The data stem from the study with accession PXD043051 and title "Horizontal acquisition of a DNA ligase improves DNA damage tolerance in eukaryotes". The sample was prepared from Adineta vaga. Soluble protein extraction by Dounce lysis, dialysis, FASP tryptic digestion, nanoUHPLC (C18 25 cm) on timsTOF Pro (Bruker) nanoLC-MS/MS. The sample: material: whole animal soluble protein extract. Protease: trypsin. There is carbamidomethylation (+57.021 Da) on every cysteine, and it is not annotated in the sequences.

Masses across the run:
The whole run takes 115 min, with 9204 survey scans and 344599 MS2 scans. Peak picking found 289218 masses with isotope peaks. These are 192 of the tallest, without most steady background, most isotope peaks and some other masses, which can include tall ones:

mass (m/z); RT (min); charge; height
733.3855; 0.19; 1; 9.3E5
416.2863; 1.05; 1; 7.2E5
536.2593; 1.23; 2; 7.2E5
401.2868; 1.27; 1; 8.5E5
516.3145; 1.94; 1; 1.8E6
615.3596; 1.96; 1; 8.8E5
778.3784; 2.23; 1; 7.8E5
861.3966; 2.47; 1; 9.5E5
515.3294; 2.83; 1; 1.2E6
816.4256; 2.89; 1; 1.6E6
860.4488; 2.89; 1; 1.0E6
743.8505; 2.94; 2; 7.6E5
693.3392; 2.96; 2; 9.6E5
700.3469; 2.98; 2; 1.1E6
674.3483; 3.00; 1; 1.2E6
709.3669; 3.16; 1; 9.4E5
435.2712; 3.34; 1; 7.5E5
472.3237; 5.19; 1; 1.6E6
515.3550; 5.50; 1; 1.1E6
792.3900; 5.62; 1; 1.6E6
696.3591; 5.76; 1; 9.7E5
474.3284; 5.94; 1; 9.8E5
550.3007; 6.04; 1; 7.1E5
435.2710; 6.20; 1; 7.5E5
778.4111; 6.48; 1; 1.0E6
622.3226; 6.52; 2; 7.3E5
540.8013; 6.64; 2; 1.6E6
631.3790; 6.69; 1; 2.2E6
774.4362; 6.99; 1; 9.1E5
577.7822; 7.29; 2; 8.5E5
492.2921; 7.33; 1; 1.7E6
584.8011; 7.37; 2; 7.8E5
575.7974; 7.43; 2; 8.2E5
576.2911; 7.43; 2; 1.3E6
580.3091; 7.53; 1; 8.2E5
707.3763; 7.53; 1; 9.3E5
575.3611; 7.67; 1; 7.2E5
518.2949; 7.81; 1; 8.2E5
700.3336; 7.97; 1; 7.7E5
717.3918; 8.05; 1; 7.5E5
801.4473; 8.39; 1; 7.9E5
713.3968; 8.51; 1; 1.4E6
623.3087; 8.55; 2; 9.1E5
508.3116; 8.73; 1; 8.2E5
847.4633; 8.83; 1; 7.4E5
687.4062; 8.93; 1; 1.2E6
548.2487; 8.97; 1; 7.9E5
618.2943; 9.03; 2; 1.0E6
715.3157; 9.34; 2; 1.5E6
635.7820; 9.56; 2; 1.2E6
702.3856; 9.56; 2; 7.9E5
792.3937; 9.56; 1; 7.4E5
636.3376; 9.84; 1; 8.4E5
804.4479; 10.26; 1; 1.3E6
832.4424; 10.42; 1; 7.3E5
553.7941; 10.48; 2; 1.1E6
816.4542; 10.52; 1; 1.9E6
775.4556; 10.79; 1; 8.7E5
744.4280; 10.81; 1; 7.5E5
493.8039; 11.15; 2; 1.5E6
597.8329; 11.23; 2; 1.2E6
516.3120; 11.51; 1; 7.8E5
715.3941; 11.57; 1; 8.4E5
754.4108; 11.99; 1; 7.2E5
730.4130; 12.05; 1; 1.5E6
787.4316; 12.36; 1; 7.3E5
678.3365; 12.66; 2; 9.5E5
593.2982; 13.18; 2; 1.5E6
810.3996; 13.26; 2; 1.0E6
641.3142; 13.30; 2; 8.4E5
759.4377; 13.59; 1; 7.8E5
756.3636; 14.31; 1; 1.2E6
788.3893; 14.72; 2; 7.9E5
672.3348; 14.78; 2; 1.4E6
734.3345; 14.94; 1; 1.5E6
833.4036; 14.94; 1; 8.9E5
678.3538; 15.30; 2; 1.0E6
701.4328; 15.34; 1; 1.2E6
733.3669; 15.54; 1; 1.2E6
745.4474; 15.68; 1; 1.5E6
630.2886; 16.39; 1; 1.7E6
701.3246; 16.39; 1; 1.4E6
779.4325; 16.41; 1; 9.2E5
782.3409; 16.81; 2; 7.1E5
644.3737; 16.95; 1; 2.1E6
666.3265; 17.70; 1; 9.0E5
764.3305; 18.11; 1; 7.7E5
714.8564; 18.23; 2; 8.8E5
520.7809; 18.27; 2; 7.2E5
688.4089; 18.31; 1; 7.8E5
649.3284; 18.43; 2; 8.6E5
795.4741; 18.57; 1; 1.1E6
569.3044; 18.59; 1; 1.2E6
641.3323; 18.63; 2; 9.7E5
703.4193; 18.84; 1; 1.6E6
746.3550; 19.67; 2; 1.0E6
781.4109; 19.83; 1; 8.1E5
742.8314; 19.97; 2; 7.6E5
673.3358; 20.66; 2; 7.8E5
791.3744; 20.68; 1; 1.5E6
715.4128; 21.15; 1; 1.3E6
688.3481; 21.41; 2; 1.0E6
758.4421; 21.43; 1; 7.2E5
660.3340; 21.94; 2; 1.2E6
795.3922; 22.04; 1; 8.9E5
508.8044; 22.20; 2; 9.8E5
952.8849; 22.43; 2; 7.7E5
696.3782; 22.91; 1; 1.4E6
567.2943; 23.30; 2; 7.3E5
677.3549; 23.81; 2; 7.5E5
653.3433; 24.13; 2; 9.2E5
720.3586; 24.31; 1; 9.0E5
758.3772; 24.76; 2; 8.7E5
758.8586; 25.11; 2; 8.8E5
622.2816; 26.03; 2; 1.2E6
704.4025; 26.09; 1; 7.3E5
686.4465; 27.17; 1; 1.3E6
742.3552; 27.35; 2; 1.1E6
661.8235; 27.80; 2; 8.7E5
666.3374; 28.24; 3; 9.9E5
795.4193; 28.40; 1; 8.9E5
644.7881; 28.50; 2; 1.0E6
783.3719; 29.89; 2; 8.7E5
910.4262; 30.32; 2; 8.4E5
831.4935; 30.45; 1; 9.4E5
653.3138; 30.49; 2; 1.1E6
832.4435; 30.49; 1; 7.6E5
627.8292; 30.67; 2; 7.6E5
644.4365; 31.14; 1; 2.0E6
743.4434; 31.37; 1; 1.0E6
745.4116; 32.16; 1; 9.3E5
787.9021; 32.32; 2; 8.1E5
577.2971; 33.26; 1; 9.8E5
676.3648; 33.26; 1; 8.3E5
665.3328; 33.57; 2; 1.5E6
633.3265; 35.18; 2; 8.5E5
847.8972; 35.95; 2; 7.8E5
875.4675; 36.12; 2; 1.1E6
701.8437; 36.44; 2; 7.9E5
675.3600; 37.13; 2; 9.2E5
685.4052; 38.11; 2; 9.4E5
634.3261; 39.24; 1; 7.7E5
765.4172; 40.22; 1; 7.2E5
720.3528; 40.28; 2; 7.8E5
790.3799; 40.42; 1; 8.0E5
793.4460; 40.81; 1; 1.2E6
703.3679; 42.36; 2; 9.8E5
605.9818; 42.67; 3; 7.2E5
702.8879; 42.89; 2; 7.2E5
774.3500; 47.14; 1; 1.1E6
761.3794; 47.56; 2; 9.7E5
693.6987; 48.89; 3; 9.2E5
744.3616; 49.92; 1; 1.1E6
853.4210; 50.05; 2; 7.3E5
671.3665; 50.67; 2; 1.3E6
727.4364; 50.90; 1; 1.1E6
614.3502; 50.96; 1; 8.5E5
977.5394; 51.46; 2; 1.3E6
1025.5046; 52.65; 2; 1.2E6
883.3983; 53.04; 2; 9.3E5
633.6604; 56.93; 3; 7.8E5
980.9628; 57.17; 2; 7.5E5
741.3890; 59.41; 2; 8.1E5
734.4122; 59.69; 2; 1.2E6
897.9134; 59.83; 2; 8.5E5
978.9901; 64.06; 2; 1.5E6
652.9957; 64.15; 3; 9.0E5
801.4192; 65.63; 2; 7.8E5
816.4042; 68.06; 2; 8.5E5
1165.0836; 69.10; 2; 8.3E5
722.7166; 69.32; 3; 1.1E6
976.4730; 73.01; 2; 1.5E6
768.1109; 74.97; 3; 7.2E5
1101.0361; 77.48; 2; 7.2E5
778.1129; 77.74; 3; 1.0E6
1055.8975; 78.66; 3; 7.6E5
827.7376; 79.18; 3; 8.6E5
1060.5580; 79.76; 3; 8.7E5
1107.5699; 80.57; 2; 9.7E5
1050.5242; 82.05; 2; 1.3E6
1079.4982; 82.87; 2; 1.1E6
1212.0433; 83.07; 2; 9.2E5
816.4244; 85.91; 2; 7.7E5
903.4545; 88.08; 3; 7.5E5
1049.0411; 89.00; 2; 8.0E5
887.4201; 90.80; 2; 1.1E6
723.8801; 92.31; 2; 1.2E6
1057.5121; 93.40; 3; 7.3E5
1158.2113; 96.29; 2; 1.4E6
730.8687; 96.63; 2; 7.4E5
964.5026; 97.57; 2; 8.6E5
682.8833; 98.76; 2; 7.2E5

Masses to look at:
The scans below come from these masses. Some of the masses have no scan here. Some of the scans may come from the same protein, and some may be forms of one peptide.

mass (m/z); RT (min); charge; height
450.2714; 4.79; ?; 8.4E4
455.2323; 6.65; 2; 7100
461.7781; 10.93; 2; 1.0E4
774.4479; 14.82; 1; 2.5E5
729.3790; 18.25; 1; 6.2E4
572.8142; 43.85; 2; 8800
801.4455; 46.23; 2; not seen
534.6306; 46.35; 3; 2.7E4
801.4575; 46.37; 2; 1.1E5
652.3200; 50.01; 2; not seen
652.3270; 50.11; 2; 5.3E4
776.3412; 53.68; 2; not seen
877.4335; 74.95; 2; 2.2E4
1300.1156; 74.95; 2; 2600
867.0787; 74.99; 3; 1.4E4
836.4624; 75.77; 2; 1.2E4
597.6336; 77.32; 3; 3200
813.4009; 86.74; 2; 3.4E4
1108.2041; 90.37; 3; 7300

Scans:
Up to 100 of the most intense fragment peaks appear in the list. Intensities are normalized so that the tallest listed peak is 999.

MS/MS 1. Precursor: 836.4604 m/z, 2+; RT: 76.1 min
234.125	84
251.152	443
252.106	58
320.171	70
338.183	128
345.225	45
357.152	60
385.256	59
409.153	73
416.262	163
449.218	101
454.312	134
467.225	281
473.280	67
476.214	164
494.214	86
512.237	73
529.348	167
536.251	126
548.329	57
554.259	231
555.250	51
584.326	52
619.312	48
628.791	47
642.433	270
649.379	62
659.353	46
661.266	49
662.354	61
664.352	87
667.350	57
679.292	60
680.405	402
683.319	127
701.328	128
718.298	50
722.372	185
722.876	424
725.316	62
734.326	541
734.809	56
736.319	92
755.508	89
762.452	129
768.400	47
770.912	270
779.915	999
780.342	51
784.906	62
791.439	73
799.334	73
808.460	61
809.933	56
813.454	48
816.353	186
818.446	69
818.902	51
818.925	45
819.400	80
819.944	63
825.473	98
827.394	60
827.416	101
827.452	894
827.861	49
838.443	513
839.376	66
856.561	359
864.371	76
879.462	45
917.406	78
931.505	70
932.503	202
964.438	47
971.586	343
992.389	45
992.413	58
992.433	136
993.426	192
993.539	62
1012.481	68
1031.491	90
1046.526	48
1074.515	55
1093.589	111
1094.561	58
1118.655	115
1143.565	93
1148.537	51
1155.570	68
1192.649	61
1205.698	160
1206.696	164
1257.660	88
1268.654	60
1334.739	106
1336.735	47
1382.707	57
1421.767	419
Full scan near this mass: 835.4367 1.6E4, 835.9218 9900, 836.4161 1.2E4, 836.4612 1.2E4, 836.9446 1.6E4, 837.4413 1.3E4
Peak labels: b2 (251.15), b3-H2O (320.17), b3 (338.18), y3 (345.23), y4 (416.26), b4-H2O (449.22), b4 (467.23), y5 (529.35), b5-H2O (536.25), b5 (554.26), y6 (642.43), y12-NH3 2+ (659.35), b12 2+ (664.35), b6-H2O (683.32), b6 (701.33), y7 (755.51), y14-H2O 2+ (770.91), y14 2+ (779.92), b7 (816.35), precursor-H2O 2+ (827.45), y8 (856.56), b8 (917.41), y9 (971.59), b9-H2O (1012.48), y10 (1118.66), b10 (1143.57), y11 (1205.70), y11 iso1 (1206.70), y12 (1334.74), y13 (1421.77)
Match: IHSESFDTILLAIGR
Estimated probability: 99%
Next best: nothing close

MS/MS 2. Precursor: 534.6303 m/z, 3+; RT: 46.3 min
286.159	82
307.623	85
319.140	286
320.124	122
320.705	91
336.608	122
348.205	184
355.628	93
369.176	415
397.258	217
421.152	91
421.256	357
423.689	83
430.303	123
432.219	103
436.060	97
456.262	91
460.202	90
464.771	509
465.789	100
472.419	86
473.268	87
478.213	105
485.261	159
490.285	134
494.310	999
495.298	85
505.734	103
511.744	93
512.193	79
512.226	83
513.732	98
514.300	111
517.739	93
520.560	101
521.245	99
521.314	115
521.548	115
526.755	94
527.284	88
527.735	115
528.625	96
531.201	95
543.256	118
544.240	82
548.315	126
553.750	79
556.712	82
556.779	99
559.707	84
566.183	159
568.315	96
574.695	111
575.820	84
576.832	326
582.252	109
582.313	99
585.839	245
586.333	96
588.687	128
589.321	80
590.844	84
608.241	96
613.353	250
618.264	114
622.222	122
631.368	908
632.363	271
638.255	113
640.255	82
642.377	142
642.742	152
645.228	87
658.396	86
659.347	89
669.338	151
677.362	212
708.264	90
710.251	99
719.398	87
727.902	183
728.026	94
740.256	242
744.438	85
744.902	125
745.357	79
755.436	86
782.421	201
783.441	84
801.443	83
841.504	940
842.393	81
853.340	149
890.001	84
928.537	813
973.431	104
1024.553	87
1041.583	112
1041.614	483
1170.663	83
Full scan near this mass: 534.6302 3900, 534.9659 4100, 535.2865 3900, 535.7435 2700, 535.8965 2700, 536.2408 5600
Peak labels: b3 (319.14), internal PIH (348.21), y3 (397.26), y7 2+ (421.26), b4 (432.22), y8-NH3 2+ (456.26), y8 2+ (464.77), internal IHPH (485.26), y4 (494.31), y9 2+ (521.31), precursor-H2O 3+ (528.63), b5-H2O (543.26), b5-NH3 (544.24), y10-H2O 2+ (576.83), internal PIHPH (582.31), y10 2+ (585.84), y5 (631.37), y11 2+ (642.38), y13 2+ (727.90), precursor 2+ (801.44), y7 (841.50), y8 (928.54), y9 (1041.61), y10 (1170.66)
Match: FGNLEISPIHPHLK
Estimated probability: 99%
Next best: nothing close

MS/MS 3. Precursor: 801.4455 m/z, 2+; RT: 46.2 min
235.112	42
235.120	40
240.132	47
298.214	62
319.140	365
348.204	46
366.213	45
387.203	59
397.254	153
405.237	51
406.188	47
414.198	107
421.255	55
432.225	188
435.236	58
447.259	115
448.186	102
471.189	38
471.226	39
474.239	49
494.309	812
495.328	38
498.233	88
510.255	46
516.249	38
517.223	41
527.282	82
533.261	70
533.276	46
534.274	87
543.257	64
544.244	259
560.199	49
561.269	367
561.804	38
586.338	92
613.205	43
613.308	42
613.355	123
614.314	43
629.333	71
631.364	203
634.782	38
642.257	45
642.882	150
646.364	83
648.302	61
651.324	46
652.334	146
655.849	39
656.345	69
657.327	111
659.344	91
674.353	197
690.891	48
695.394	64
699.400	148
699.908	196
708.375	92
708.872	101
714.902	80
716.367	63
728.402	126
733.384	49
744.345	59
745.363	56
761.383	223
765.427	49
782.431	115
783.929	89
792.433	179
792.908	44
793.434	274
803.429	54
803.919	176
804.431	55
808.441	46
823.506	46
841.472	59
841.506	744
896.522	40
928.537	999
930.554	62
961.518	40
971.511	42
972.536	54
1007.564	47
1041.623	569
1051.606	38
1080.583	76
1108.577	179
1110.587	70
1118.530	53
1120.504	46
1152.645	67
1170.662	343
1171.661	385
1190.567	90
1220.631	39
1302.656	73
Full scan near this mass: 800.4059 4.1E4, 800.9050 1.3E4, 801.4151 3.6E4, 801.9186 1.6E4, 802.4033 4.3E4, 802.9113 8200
The same neutral mass as scan 2, at another charge and at about the same time. Shared peaks include scan 2's y3, y4, y5, y7, y7 2+, y8, y9 and y10.
Peak labels: internal HP (235.12), b3 (319.14), internal PIH (348.20), y3 (397.25), internal GNLE (414.20), y7 2+ (421.26), b4 (432.23), internal SPIH (435.24), y4 (494.31), a5 (533.28), b5-H2O (543.26), b5-NH3 (544.24), b5 (561.27), y5 (631.36), b6-H2O (656.35), b6-NH3 (657.33), b6 (674.35), y12-NH3 2+ (690.89), y12 2+ (699.40), y12 2+ iso1 (699.91), a7 (733.38), b7 (761.38), precursor-H2O 2+ (792.43), y7 (841.51), y8 (928.54), b9 (971.51), y9 (1041.62), a10 (1080.58), b10 (1108.58), y10-H2O (1152.65), y10 (1170.66), y10 iso1 (1171.66)
Match: FGNLEISPIHPHLK
Estimated probability: 99%
Next best: nothing close

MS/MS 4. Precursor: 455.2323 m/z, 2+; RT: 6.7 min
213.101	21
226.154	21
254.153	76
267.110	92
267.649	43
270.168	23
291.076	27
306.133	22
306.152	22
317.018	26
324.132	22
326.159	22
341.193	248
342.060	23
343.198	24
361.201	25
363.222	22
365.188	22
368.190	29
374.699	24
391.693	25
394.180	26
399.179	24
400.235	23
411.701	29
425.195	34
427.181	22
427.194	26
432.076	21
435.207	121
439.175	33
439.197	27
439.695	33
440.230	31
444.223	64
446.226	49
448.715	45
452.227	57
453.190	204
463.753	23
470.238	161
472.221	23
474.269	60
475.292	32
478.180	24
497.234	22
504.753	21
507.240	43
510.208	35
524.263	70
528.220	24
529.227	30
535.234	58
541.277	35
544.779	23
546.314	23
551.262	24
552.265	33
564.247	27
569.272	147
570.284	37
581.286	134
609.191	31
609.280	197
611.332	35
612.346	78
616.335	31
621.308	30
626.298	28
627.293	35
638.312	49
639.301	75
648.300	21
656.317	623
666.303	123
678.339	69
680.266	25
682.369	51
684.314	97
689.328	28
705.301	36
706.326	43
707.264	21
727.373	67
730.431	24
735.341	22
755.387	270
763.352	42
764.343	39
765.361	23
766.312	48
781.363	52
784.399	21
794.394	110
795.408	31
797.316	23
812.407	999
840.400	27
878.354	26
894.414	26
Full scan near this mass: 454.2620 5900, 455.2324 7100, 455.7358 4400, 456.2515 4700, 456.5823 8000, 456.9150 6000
Peak labels: a3 (226.15), b3 (254.15), internal EH (267.11), internal EHG (324.13), y3 (341.19), b4 (440.23), precursor-H2O 2+ (446.23), y4-H2O (452.23), internal WEH (453.19), y4 (470.24), internal GVWE (472.22), internal WEHG (510.21), a5 (541.28), b5-H2O (551.26), b5 (569.27), y5-H2O (638.31), y5 (656.32), a6 (678.34), b6 (706.33), y6 (755.39), b7 (763.35), y7-H2O (794.39), y7 (812.41)
Match: PGVWEHGK
Estimated probability: 99%
Next best: nothing close

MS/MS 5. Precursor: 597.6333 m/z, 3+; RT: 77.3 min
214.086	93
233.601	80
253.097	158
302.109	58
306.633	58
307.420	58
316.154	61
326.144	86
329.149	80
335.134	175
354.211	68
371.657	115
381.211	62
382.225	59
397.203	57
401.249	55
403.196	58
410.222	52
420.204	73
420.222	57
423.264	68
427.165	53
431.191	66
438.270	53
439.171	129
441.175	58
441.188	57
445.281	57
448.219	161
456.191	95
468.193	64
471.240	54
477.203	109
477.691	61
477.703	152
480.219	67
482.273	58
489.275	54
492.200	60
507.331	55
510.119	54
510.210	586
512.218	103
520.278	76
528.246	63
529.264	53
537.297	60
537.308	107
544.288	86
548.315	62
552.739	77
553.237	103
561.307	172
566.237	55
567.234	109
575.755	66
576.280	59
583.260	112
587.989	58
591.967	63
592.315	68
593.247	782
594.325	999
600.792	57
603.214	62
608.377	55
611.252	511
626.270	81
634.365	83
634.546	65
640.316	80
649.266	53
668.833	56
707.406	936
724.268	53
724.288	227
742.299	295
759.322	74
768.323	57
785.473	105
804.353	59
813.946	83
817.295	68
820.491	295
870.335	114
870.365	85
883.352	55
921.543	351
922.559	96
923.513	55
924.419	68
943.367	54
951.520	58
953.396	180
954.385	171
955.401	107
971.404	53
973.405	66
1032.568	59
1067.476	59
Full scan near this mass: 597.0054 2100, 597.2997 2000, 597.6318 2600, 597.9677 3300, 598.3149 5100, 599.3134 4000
Peak labels: b2 (253.10), internal GNY (335.13), y6 2+ (354.21), b6 2+ (371.66), y3 (423.26), b7-NH3 2+ (427.17), b3 (439.17), internal IGNY (448.22), b8-H2O 2+ (477.20), b8-NH3 2+ (477.69), b4-H2O (492.20), b4 (510.21), y4-NH3 (520.28), y4 (537.31), a5 (583.26), precursor-NH3 3+ (591.97), b5-H2O (593.25), y5 (594.33), b5 (611.25), y6 (707.41), b6-H2O (724.29), b6 (742.30), y7 (820.49), b7 (870.37), y8 (921.54), b8-H2O (953.40), b8-NH3 (954.39), b8 (971.40), y9-NH3 (1032.57), b9-NH3 (1067.48)
Match: HDWATMQTLIGNYIK
Estimated probability: 99%
Next best: nothing close

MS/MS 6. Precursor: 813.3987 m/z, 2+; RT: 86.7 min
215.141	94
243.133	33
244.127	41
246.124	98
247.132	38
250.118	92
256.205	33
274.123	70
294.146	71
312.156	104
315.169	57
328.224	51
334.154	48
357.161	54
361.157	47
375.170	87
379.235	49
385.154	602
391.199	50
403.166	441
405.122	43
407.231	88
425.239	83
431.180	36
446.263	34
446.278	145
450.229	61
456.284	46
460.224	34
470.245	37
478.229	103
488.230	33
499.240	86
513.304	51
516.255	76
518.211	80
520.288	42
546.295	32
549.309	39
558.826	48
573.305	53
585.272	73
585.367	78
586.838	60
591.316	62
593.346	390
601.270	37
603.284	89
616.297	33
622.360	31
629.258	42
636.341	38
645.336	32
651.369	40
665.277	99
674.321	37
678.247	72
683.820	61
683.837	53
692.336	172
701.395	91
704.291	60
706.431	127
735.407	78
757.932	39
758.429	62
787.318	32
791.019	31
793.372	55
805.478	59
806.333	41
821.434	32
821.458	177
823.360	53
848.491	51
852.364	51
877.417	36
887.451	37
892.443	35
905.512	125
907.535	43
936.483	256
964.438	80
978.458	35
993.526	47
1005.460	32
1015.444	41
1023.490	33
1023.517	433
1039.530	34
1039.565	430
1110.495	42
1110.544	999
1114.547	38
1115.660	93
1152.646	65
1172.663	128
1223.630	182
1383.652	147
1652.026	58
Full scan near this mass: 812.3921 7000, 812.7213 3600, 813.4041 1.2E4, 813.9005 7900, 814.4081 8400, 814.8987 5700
Peak labels: a2 (215.14), b2 (243.13), internal LC (274.12), internal FW (334.15), internal CIS (361.16), a3 (375.17), b3-H2O (385.15), b3 (403.17), internal SDDI (431.18), y3 (446.28), b4 (516.26), b5-H2O (585.27), y4 (593.35), b5 (603.28), y11-NH3 2+ (683.82), y11 2+ (692.34), y5 (706.43), y6 (821.46), y7 (936.48), b9-H2O (1015.44), y8 (1023.52), y9 (1110.54), y10 (1223.63), y11 (1383.65)
Match: ELCISSDDIFWLK
Estimated probability: 99%
Next best: nothing close

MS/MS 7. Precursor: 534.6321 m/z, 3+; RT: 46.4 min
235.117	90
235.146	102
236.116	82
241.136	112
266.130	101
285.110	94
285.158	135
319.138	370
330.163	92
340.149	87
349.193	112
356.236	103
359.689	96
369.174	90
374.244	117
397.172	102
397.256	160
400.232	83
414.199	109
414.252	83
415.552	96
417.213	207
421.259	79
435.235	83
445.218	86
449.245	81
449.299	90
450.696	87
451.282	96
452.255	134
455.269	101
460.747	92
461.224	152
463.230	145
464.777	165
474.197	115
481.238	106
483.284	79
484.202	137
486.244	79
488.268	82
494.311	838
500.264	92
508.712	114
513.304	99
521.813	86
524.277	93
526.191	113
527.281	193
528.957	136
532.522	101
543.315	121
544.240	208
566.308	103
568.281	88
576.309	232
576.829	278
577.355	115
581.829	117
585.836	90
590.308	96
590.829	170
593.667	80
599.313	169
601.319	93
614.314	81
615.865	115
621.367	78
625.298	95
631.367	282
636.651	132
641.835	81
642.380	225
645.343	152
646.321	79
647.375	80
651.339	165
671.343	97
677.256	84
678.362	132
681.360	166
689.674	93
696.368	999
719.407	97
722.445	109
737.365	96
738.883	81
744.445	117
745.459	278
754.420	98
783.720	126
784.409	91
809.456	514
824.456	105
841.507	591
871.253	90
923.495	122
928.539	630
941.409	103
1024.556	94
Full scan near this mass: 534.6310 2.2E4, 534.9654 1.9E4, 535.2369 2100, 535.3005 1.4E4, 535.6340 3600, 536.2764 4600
The same neutral mass as scan 3, at another charge and at about the same time. Shared peaks include that scan's b3, y3, y4, y5, y7, y7 2+ and y8.
Peak labels: internal GNL (285.16), b3 (319.14), y3 (397.26), internal GNLE (414.20), y7 2+ (421.26), internal SPIH (435.24), y8 2+ (464.78), y4 (494.31), precursor-NH3 3+ (528.96), b5-NH3 (544.24), y10-H2O 2+ (576.83), y10 2+ (585.84), y5 (631.37), y11 2+ (642.38), y13-NH3 2+ (719.41), y6 (744.45), y7 (841.51), y8 (928.54)
Match: FGNLEISPIHPHLK
Estimated probability: 99%
Next best: nothing close

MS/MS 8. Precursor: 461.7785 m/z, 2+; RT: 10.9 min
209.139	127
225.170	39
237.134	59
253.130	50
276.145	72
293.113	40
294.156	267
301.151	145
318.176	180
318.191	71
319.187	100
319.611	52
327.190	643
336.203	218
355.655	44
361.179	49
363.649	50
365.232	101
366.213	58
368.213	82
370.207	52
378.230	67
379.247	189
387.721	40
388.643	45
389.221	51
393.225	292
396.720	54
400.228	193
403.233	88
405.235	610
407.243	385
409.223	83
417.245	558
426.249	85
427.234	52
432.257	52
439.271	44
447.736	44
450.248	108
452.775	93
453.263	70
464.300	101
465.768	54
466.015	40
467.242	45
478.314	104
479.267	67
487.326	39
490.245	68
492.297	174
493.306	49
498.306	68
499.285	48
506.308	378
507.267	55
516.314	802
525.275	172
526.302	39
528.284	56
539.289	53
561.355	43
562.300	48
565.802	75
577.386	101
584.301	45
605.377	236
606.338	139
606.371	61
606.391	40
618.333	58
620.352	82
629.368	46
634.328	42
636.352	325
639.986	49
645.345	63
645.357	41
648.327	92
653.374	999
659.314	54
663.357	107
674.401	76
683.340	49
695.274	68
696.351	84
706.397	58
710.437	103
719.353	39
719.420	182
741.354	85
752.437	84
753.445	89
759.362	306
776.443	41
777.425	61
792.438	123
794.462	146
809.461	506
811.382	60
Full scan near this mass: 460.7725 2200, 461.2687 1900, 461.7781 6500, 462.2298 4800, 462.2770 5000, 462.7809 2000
Peak labels: internal VH-CO (209.14), internal VH (237.13), internal GVH (294.16), y3-NH3 (301.15), y3 (318.18), y6 2+ (327.19), internal VHV (336.20), y7-NH3 2+ (368.21), internal VVNG (370.21), a4 (379.25), internal GVHV (393.23), y8-NH3 2+ (396.72), y8 2+ (405.24), b4 (407.24), y4 (417.25), internal HVVN (450.25), precursor-H2O 2+ (452.78), precursor-NH3 2+ (453.26), a5 (478.31), y5-NH3 (499.29), b5 (506.31), y5 (516.31), a6 (577.39), b6 (605.38), y6-NH3 (636.35), y6 (653.37), b7 (719.42), y7 (752.44), b8 (776.44), y8-NH3 (792.44), y8 (809.46)
Match: IGVHVVNGK
Estimated probability: 99%
Next best: nothing close

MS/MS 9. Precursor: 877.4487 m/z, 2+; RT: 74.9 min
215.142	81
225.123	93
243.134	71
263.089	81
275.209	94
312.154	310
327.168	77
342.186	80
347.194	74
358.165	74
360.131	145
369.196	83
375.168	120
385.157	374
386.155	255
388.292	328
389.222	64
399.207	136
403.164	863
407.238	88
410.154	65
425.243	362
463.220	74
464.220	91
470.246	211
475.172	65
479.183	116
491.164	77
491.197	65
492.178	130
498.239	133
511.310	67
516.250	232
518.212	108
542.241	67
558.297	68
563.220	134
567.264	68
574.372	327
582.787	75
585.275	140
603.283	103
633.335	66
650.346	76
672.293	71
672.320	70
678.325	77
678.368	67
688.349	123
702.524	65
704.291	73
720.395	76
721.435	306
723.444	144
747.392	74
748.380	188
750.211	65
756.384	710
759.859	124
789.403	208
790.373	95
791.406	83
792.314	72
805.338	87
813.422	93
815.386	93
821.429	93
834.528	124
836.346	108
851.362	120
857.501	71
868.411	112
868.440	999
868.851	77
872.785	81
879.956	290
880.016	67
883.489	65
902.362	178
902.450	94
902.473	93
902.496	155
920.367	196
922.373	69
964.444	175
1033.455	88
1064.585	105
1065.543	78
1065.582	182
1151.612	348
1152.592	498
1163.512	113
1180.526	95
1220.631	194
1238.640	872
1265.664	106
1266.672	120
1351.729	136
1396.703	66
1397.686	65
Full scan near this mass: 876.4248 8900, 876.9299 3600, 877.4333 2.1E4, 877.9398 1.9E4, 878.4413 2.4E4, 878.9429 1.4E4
Relative to scan 6, this peptide measures about 128.10 Da heavier. The peaks in common include scan 6's b2, b3, b4 and b5. Moved by the same mass: scan 6's y3 to 574.37 (y4 here), y4 to 721.44 (y5 here), y5 to 834.53 (y6 here), y7 to 1064.59 (y8 here), y8 to 1151.61 (y9 here).
Peak labels: a2 (215.14), b2-H2O (225.12), b2 (243.13), y2 (275.21), a3 (375.17), b3-H2O (385.16), y3 (388.29), b3 (403.16), b4-H2O (498.24), b4 (516.25), y4 (574.37), b5-H2O (585.28), b5 (603.28), y5 (721.44), y12 2+ (756.38), b7 (805.34), y6 (834.53), precursor-H2O 2+ (868.44), b8-H2O (902.36), b8 (920.37), b9 (1033.46), y8 (1064.59), y9 (1151.61), b10 (1180.53), y10-H2O (1220.63), y10 (1238.64), y11 (1351.73)
Match: ELCISSDDIFWLKK
Estimated probability: 99%
Next best: nothing close

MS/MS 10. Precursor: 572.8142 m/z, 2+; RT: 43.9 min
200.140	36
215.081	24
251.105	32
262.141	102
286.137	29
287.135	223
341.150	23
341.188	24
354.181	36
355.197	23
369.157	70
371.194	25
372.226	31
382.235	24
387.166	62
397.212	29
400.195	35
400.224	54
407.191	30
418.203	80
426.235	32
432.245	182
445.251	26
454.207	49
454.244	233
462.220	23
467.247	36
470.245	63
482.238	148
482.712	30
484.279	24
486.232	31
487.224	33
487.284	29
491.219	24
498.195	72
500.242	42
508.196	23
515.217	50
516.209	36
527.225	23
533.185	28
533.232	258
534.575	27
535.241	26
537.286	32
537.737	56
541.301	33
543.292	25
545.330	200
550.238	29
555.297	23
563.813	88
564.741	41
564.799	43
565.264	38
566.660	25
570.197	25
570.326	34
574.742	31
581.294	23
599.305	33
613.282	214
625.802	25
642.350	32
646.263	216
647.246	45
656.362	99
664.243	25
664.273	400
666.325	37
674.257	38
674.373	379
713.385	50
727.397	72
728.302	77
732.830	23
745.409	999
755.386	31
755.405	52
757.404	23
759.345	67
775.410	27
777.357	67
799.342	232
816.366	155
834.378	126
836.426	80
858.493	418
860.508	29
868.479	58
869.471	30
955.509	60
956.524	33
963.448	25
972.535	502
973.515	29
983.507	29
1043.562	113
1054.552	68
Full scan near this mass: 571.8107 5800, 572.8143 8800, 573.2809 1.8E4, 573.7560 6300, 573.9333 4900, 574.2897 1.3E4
Peak labels: none
Match: unassigned

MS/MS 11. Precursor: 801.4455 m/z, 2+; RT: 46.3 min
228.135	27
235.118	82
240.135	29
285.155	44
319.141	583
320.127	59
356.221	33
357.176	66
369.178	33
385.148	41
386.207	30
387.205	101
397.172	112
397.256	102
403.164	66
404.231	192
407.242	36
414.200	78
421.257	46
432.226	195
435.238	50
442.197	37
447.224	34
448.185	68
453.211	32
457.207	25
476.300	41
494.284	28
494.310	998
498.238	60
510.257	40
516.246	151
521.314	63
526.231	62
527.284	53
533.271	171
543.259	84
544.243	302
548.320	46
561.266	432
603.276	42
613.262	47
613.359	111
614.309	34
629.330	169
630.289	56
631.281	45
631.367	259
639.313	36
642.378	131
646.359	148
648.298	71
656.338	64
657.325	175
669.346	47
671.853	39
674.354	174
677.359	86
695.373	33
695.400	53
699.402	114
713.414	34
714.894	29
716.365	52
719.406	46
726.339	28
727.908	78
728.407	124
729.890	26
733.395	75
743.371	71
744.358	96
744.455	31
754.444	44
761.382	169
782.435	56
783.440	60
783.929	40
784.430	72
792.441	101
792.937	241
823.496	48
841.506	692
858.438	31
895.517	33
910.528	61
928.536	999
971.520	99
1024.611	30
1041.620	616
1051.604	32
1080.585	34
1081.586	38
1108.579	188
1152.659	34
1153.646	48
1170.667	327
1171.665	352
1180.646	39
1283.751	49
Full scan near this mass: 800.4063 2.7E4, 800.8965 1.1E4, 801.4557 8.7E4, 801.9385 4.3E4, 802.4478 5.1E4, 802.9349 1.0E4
Same precursor as scan 3 and at about the same time. Shared peaks include scan 3's y4, y5, y7, y7 2+, y8, y9, y10 and y12 2+.
Peak labels: internal NL (228.14), internal HP (235.12), internal GNL (285.16), b3 (319.14), internal LEI (356.22), internal NLE (357.18), y3 (397.26), a4 (404.23), internal GNLE (414.20), y7 2+ (421.26), b4 (432.23), internal SPIH (435.24), y4-H2O (476.30), y4 (494.31), y9 2+ (521.31), a5 (533.27), b5-H2O (543.26), b5-NH3 (544.24), b5 (561.27), y5 (631.37), y11 2+ (642.38), a6 (646.36), b6-H2O (656.34), b6-NH3 (657.33), b12 2+ (671.85), b6 (674.35), internal PIHPHL (695.40), y12 2+ (699.40), y13-NH3 2+ (719.41), y13 2+ (727.91), y13 2+ iso1 (728.41), b7-H2O (743.37), b7-NH3 (744.36), y6 (744.46), b7 (761.38), precursor-H2O 2+ (792.44), precursor-NH3 2+ (792.94), y7 (841.51), b8 (858.44), y8-H2O (910.53), y8 (928.54), b9 (971.52), y9 (1041.62), a10 (1080.59), a10 iso1 (1081.59), b10 (1108.58), y10-H2O (1152.66), y10-NH3 (1153.65), y10 (1170.67), y10 iso1 (1171.67), y11 (1283.75)
Match: FGNLEISPIHPHLK
Estimated probability: 99%
Next best: nothing close

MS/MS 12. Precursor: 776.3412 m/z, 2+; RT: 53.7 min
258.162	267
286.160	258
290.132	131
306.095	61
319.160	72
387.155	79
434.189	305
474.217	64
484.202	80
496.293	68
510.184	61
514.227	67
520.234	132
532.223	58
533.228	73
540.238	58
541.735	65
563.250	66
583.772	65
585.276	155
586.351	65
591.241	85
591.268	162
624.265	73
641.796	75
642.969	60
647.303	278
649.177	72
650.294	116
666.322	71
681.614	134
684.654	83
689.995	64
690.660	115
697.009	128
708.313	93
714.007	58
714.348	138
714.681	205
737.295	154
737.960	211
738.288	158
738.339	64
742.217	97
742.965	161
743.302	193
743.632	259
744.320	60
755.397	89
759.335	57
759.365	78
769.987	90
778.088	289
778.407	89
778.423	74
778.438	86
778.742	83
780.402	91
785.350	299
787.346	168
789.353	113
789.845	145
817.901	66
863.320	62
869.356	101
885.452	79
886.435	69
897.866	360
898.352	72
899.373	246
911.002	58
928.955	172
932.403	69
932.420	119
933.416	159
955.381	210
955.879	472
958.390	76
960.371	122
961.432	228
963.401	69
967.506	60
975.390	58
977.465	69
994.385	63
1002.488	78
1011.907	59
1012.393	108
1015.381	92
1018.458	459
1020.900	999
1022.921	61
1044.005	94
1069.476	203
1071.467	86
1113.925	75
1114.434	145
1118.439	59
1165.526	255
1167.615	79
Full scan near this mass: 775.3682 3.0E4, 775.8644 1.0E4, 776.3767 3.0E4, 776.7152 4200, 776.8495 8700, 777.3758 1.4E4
Peak labels: y3 (319.16), b4 (387.16), y4 (434.19), a6 (563.25), b6 (591.24), y6 (647.30), y8 (961.43), y9 (1018.46), y10 (1165.53)
Match: DAAEFGWQNVDN[Deamidated]GK
Estimated probability: 80%
Next best: anything else 20%

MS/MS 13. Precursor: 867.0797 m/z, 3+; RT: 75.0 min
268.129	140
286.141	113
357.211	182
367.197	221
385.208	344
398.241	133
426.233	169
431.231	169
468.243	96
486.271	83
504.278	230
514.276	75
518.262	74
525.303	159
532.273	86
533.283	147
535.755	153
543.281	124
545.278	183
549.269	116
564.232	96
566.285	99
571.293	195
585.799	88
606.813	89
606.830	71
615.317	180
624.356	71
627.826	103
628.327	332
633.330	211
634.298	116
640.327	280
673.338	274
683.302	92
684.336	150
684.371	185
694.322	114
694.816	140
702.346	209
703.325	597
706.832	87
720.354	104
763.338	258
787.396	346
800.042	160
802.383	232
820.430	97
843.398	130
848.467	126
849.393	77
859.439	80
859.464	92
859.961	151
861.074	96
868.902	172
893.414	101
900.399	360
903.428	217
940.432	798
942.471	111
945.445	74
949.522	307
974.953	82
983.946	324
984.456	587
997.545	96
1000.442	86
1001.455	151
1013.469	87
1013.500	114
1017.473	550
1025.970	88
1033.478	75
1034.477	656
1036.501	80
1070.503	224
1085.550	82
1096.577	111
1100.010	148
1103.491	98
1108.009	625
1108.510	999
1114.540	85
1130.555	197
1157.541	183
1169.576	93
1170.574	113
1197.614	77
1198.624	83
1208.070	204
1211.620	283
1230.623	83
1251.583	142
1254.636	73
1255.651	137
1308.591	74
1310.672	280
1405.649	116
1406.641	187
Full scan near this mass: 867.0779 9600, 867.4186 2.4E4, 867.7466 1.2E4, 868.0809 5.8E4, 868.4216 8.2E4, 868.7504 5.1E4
Peak labels: b3-H2O (268.13), b3 (286.14), a4 (357.21), b4-H2O (367.20), b4 (385.21), a5 (504.28), b5 (532.27), y9 2+ (535.76), internal PSEYS (564.23), b6-H2O (615.32), b6 (633.33), y5 (634.30), y12 2+ (702.35), b7 (720.35), y6 (763.34), precursor-H2O 3+ (861.07), y7 (900.40), y16 2+ (940.43), y17-H2O 2+ (974.95), y17 2+ (983.95), y17 2+ iso1 (984.46), y8 (1013.47), y18-NH3 2+ (1025.97), b10 (1033.48), y18 2+ (1034.48), y9 (1070.50), b20-NH3 2+ (1103.49), y19 2+ (1108.01), y19 2+ iso1 (1108.51), y20 2+ (1157.54), y10 (1169.58), y10 iso1 (1170.57), y21 2+ (1208.07), y22 2+ (1251.58)
Match: PSTVFTSPSEYSFVGLHEEQAMR
Estimated probability: 99%
Next best: nothing close

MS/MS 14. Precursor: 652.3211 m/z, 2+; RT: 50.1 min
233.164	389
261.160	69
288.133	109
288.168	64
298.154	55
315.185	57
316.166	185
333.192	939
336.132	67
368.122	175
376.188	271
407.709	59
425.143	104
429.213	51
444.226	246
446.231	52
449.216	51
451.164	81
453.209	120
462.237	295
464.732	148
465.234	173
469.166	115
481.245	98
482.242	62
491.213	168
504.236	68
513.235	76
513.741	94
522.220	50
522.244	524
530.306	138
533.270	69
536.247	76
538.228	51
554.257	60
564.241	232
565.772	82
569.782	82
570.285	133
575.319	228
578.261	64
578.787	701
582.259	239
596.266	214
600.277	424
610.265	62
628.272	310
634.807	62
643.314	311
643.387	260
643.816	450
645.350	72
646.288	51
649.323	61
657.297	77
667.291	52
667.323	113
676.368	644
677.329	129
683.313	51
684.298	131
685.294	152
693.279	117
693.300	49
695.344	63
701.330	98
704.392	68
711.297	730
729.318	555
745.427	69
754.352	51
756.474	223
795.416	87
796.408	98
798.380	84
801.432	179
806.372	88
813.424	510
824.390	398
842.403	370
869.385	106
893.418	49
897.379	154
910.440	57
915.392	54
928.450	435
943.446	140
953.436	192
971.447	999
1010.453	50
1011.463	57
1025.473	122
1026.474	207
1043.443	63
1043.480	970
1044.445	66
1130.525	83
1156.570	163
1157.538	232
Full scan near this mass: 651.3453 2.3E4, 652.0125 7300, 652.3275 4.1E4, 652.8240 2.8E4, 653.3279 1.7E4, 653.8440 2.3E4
Peak labels: a2 (233.16), b2 (261.16), y2-NH3 (316.17), y2 (333.19), internal DDH (368.12), b3 (376.19), internal IEW (429.21), y3-H2O (444.23), y3 (462.24), y7 2+ (464.73), y7 2+ iso1 (465.23), internal DDHT (469.17), b4 (491.21), y8-H2O 2+ (513.24), y8-H2O 2+ iso1 (513.74), y8 2+ (522.24), y9-H2O 2+ (569.78), y4 (575.32), y9 2+ (578.79), a5 (600.28), b5-H2O (610.27), b5 (628.27), precursor-H2O 2+ (643.31), precursor-NH3 2+ (643.82), y5 (676.37), a6 (701.33), b6 (729.32), y6-H2O (795.42), y6-NH3 (796.41), y6 (813.42), b7-H2O (824.39), b7 (842.40), y7-H2O (910.44), y7 (928.45), a8 (943.45), b8-H2O (953.44), b8 (971.45), y8-H2O (1025.47), y8 (1043.48), y9 (1156.57), b9 (1157.54)
Match: FLDDHTIEWK
Estimated probability: 99%
Next best: nothing close

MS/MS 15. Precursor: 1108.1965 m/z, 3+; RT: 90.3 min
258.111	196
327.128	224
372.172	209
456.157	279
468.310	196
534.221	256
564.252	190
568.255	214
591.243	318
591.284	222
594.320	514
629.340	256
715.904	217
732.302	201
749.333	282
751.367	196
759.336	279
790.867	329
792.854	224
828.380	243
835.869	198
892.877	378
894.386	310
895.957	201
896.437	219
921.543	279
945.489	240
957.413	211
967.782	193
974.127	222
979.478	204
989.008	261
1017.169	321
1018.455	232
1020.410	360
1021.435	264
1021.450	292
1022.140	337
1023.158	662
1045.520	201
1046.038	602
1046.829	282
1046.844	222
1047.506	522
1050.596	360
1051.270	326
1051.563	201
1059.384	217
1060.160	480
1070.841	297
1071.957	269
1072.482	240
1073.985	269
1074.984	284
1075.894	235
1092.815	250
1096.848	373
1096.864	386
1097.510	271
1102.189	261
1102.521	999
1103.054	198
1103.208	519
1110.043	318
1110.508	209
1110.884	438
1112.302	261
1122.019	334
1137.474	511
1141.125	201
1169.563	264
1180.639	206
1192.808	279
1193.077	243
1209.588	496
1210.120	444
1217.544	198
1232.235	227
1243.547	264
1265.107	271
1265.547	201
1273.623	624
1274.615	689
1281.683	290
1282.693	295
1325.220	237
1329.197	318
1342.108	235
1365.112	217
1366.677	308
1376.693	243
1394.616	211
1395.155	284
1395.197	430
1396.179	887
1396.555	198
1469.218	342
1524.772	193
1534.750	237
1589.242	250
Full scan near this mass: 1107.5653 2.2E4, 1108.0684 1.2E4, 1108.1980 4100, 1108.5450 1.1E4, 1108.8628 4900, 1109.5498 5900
Peak labels: b3 (258.11), b5 (534.22), b6 (591.24), y5 (594.32), b16 2+ (892.88), y15 2+ (895.96), y8 (921.54), b18 2+ (1021.45), y18 2+ (1045.52), b19 2+ (1071.96), precursor-H2O 3+ (1102.19), precursor-NH3 3+ (1102.52), y19 2+ (1103.05), b20 2+ (1137.47), y10 (1180.64), y21 2+ (1209.59), b22-NH3 2+ (1243.55), y22-NH3 2+ (1265.11), y22 2+ (1273.62), y11 (1281.68), y11 iso1 (1282.69), b24 2+ (1365.11), y23 2+ (1366.68), y24 2+ (1395.20)
Match: DAAEFGWQNVDNGKHDWATMQTLIGNYIK
Estimated probability: 99%
Next best: nothing close

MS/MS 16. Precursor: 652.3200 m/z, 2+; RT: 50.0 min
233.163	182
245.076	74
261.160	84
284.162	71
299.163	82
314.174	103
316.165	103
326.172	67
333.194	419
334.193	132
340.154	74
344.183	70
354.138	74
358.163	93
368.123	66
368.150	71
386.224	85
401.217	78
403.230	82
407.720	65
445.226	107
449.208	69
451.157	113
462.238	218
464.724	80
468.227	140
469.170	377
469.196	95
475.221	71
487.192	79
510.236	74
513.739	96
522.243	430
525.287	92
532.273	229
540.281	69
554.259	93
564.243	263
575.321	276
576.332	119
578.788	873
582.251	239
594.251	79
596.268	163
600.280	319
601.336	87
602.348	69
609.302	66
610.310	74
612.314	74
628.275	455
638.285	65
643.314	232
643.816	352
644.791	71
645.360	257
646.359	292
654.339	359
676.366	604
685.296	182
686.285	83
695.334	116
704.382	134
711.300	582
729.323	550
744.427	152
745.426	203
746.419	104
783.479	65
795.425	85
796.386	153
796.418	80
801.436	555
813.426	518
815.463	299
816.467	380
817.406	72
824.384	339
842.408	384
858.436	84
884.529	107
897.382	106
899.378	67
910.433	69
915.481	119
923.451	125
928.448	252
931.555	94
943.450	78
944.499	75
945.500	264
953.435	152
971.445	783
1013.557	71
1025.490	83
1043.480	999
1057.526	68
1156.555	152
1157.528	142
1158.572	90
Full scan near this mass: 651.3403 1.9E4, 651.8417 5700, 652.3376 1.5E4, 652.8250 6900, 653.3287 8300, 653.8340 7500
Same precursor as scan 14 and at about the same time. Shared peaks include scan 14's y5, y6, y7, y7 2+, y8, y8 2+, y9 and y9 2+.
Peak labels: a2 (233.16), b2 (261.16), y2-NH3 (316.17), internal TIE-H2O (326.17), y2 (333.19), internal TIE (344.18), internal DDH (368.12), y3 (462.24), y7 2+ (464.72), internal DDHT (469.17), y8-NH3 2+ (513.74), y8 2+ (522.24), y4 (575.32), y9 2+ (578.79), a5 (600.28), b5 (628.28), precursor-H2O 2+ (643.31), precursor-NH3 2+ (643.82), y5 (676.37), b6-H2O (711.30), b6 (729.32), y6-H2O (795.43), y6-NH3 (796.39), y6 (813.43), b7-H2O (824.38), b7 (842.41), y7-H2O (910.43), y7 (928.45), a8 (943.45), b8-H2O (953.44), b8 (971.45), y8 (1043.48), y9 (1156.56), b9 (1157.53)
Match: FLDDHTIEWK
Estimated probability: 99%
Next best: nothing close

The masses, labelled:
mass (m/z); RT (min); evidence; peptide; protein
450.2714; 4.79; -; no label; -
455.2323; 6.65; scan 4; PGVWEHGK; thioredoxin-disulfide reductase (NADPH) (A0A813XFU9)
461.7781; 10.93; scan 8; IGVHVVNGK; thioredoxin-disulfide reductase (NADPH) (A0A813XFU9)
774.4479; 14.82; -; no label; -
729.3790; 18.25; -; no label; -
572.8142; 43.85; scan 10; no label; -
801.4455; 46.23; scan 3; FGNLEISPIHPHLK; thioredoxin-disulfide reductase (NADPH) (A0A813XFU9)
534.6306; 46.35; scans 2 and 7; FGNLEISPIHPHLK; thioredoxin-disulfide reductase (NADPH) (A0A813XFU9)
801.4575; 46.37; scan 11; FGNLEISPIHPHLK; thioredoxin-disulfide reductase (NADPH) (A0A813XFU9)
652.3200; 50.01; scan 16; FLDDHTIEWK; thioredoxin-disulfide reductase (NADPH) (A0A813XFU9)
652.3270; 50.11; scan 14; FLDDHTIEWK; thioredoxin-disulfide reductase (NADPH) (A0A813XFU9)
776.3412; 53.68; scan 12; DAAEFGWQNVDN[Deamidated]GK (uncertain); thioredoxin-disulfide reductase (NADPH) (A0A813XFU9), if the peptide is right
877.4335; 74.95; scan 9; ELCISSDDIFWLKK; thioredoxin-disulfide reductase (NADPH) (A0A813XFU9)
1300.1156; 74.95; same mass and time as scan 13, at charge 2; PSTVFTSPSEYSFVGLHEEQAMR; thioredoxin-disulfide reductase (NADPH) (A0A813XFU9)
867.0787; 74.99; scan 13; PSTVFTSPSEYSFVGLHEEQAMR; thioredoxin-disulfide reductase (NADPH) (A0A813XFU9)
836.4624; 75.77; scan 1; IHSESFDTILLAIGR; thioredoxin-disulfide reductase (NADPH) (A0A813XFU9)
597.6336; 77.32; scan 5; HDWATMQTLIGNYIK; thioredoxin-disulfide reductase (NADPH) (A0A813XFU9)
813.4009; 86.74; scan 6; ELCISSDDIFWLK; thioredoxin-disulfide reductase (NADPH) (A0A813XFU9)
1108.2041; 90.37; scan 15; DAAEFGWQNVDNGKHDWATMQTLIGNYIK; thioredoxin-disulfide reductase (NADPH) (A0A813XFU9)

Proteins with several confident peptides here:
- Scans 1, 2, 3, 4, 5, 6, 7, 8, 9, 11, 13, 14, 15 and 16: 10 peptides of thioredoxin-disulfide reductase (NADPH) (EDS130_LOCUS8127, A0A813XFU9, Adineta ricciae). These scans cover residues 94-122, 146-155, 185-198, 283-290, 337-351, 363-371, 444-466 and 485-498 of its 689 residues. Scan 12 may belong here too.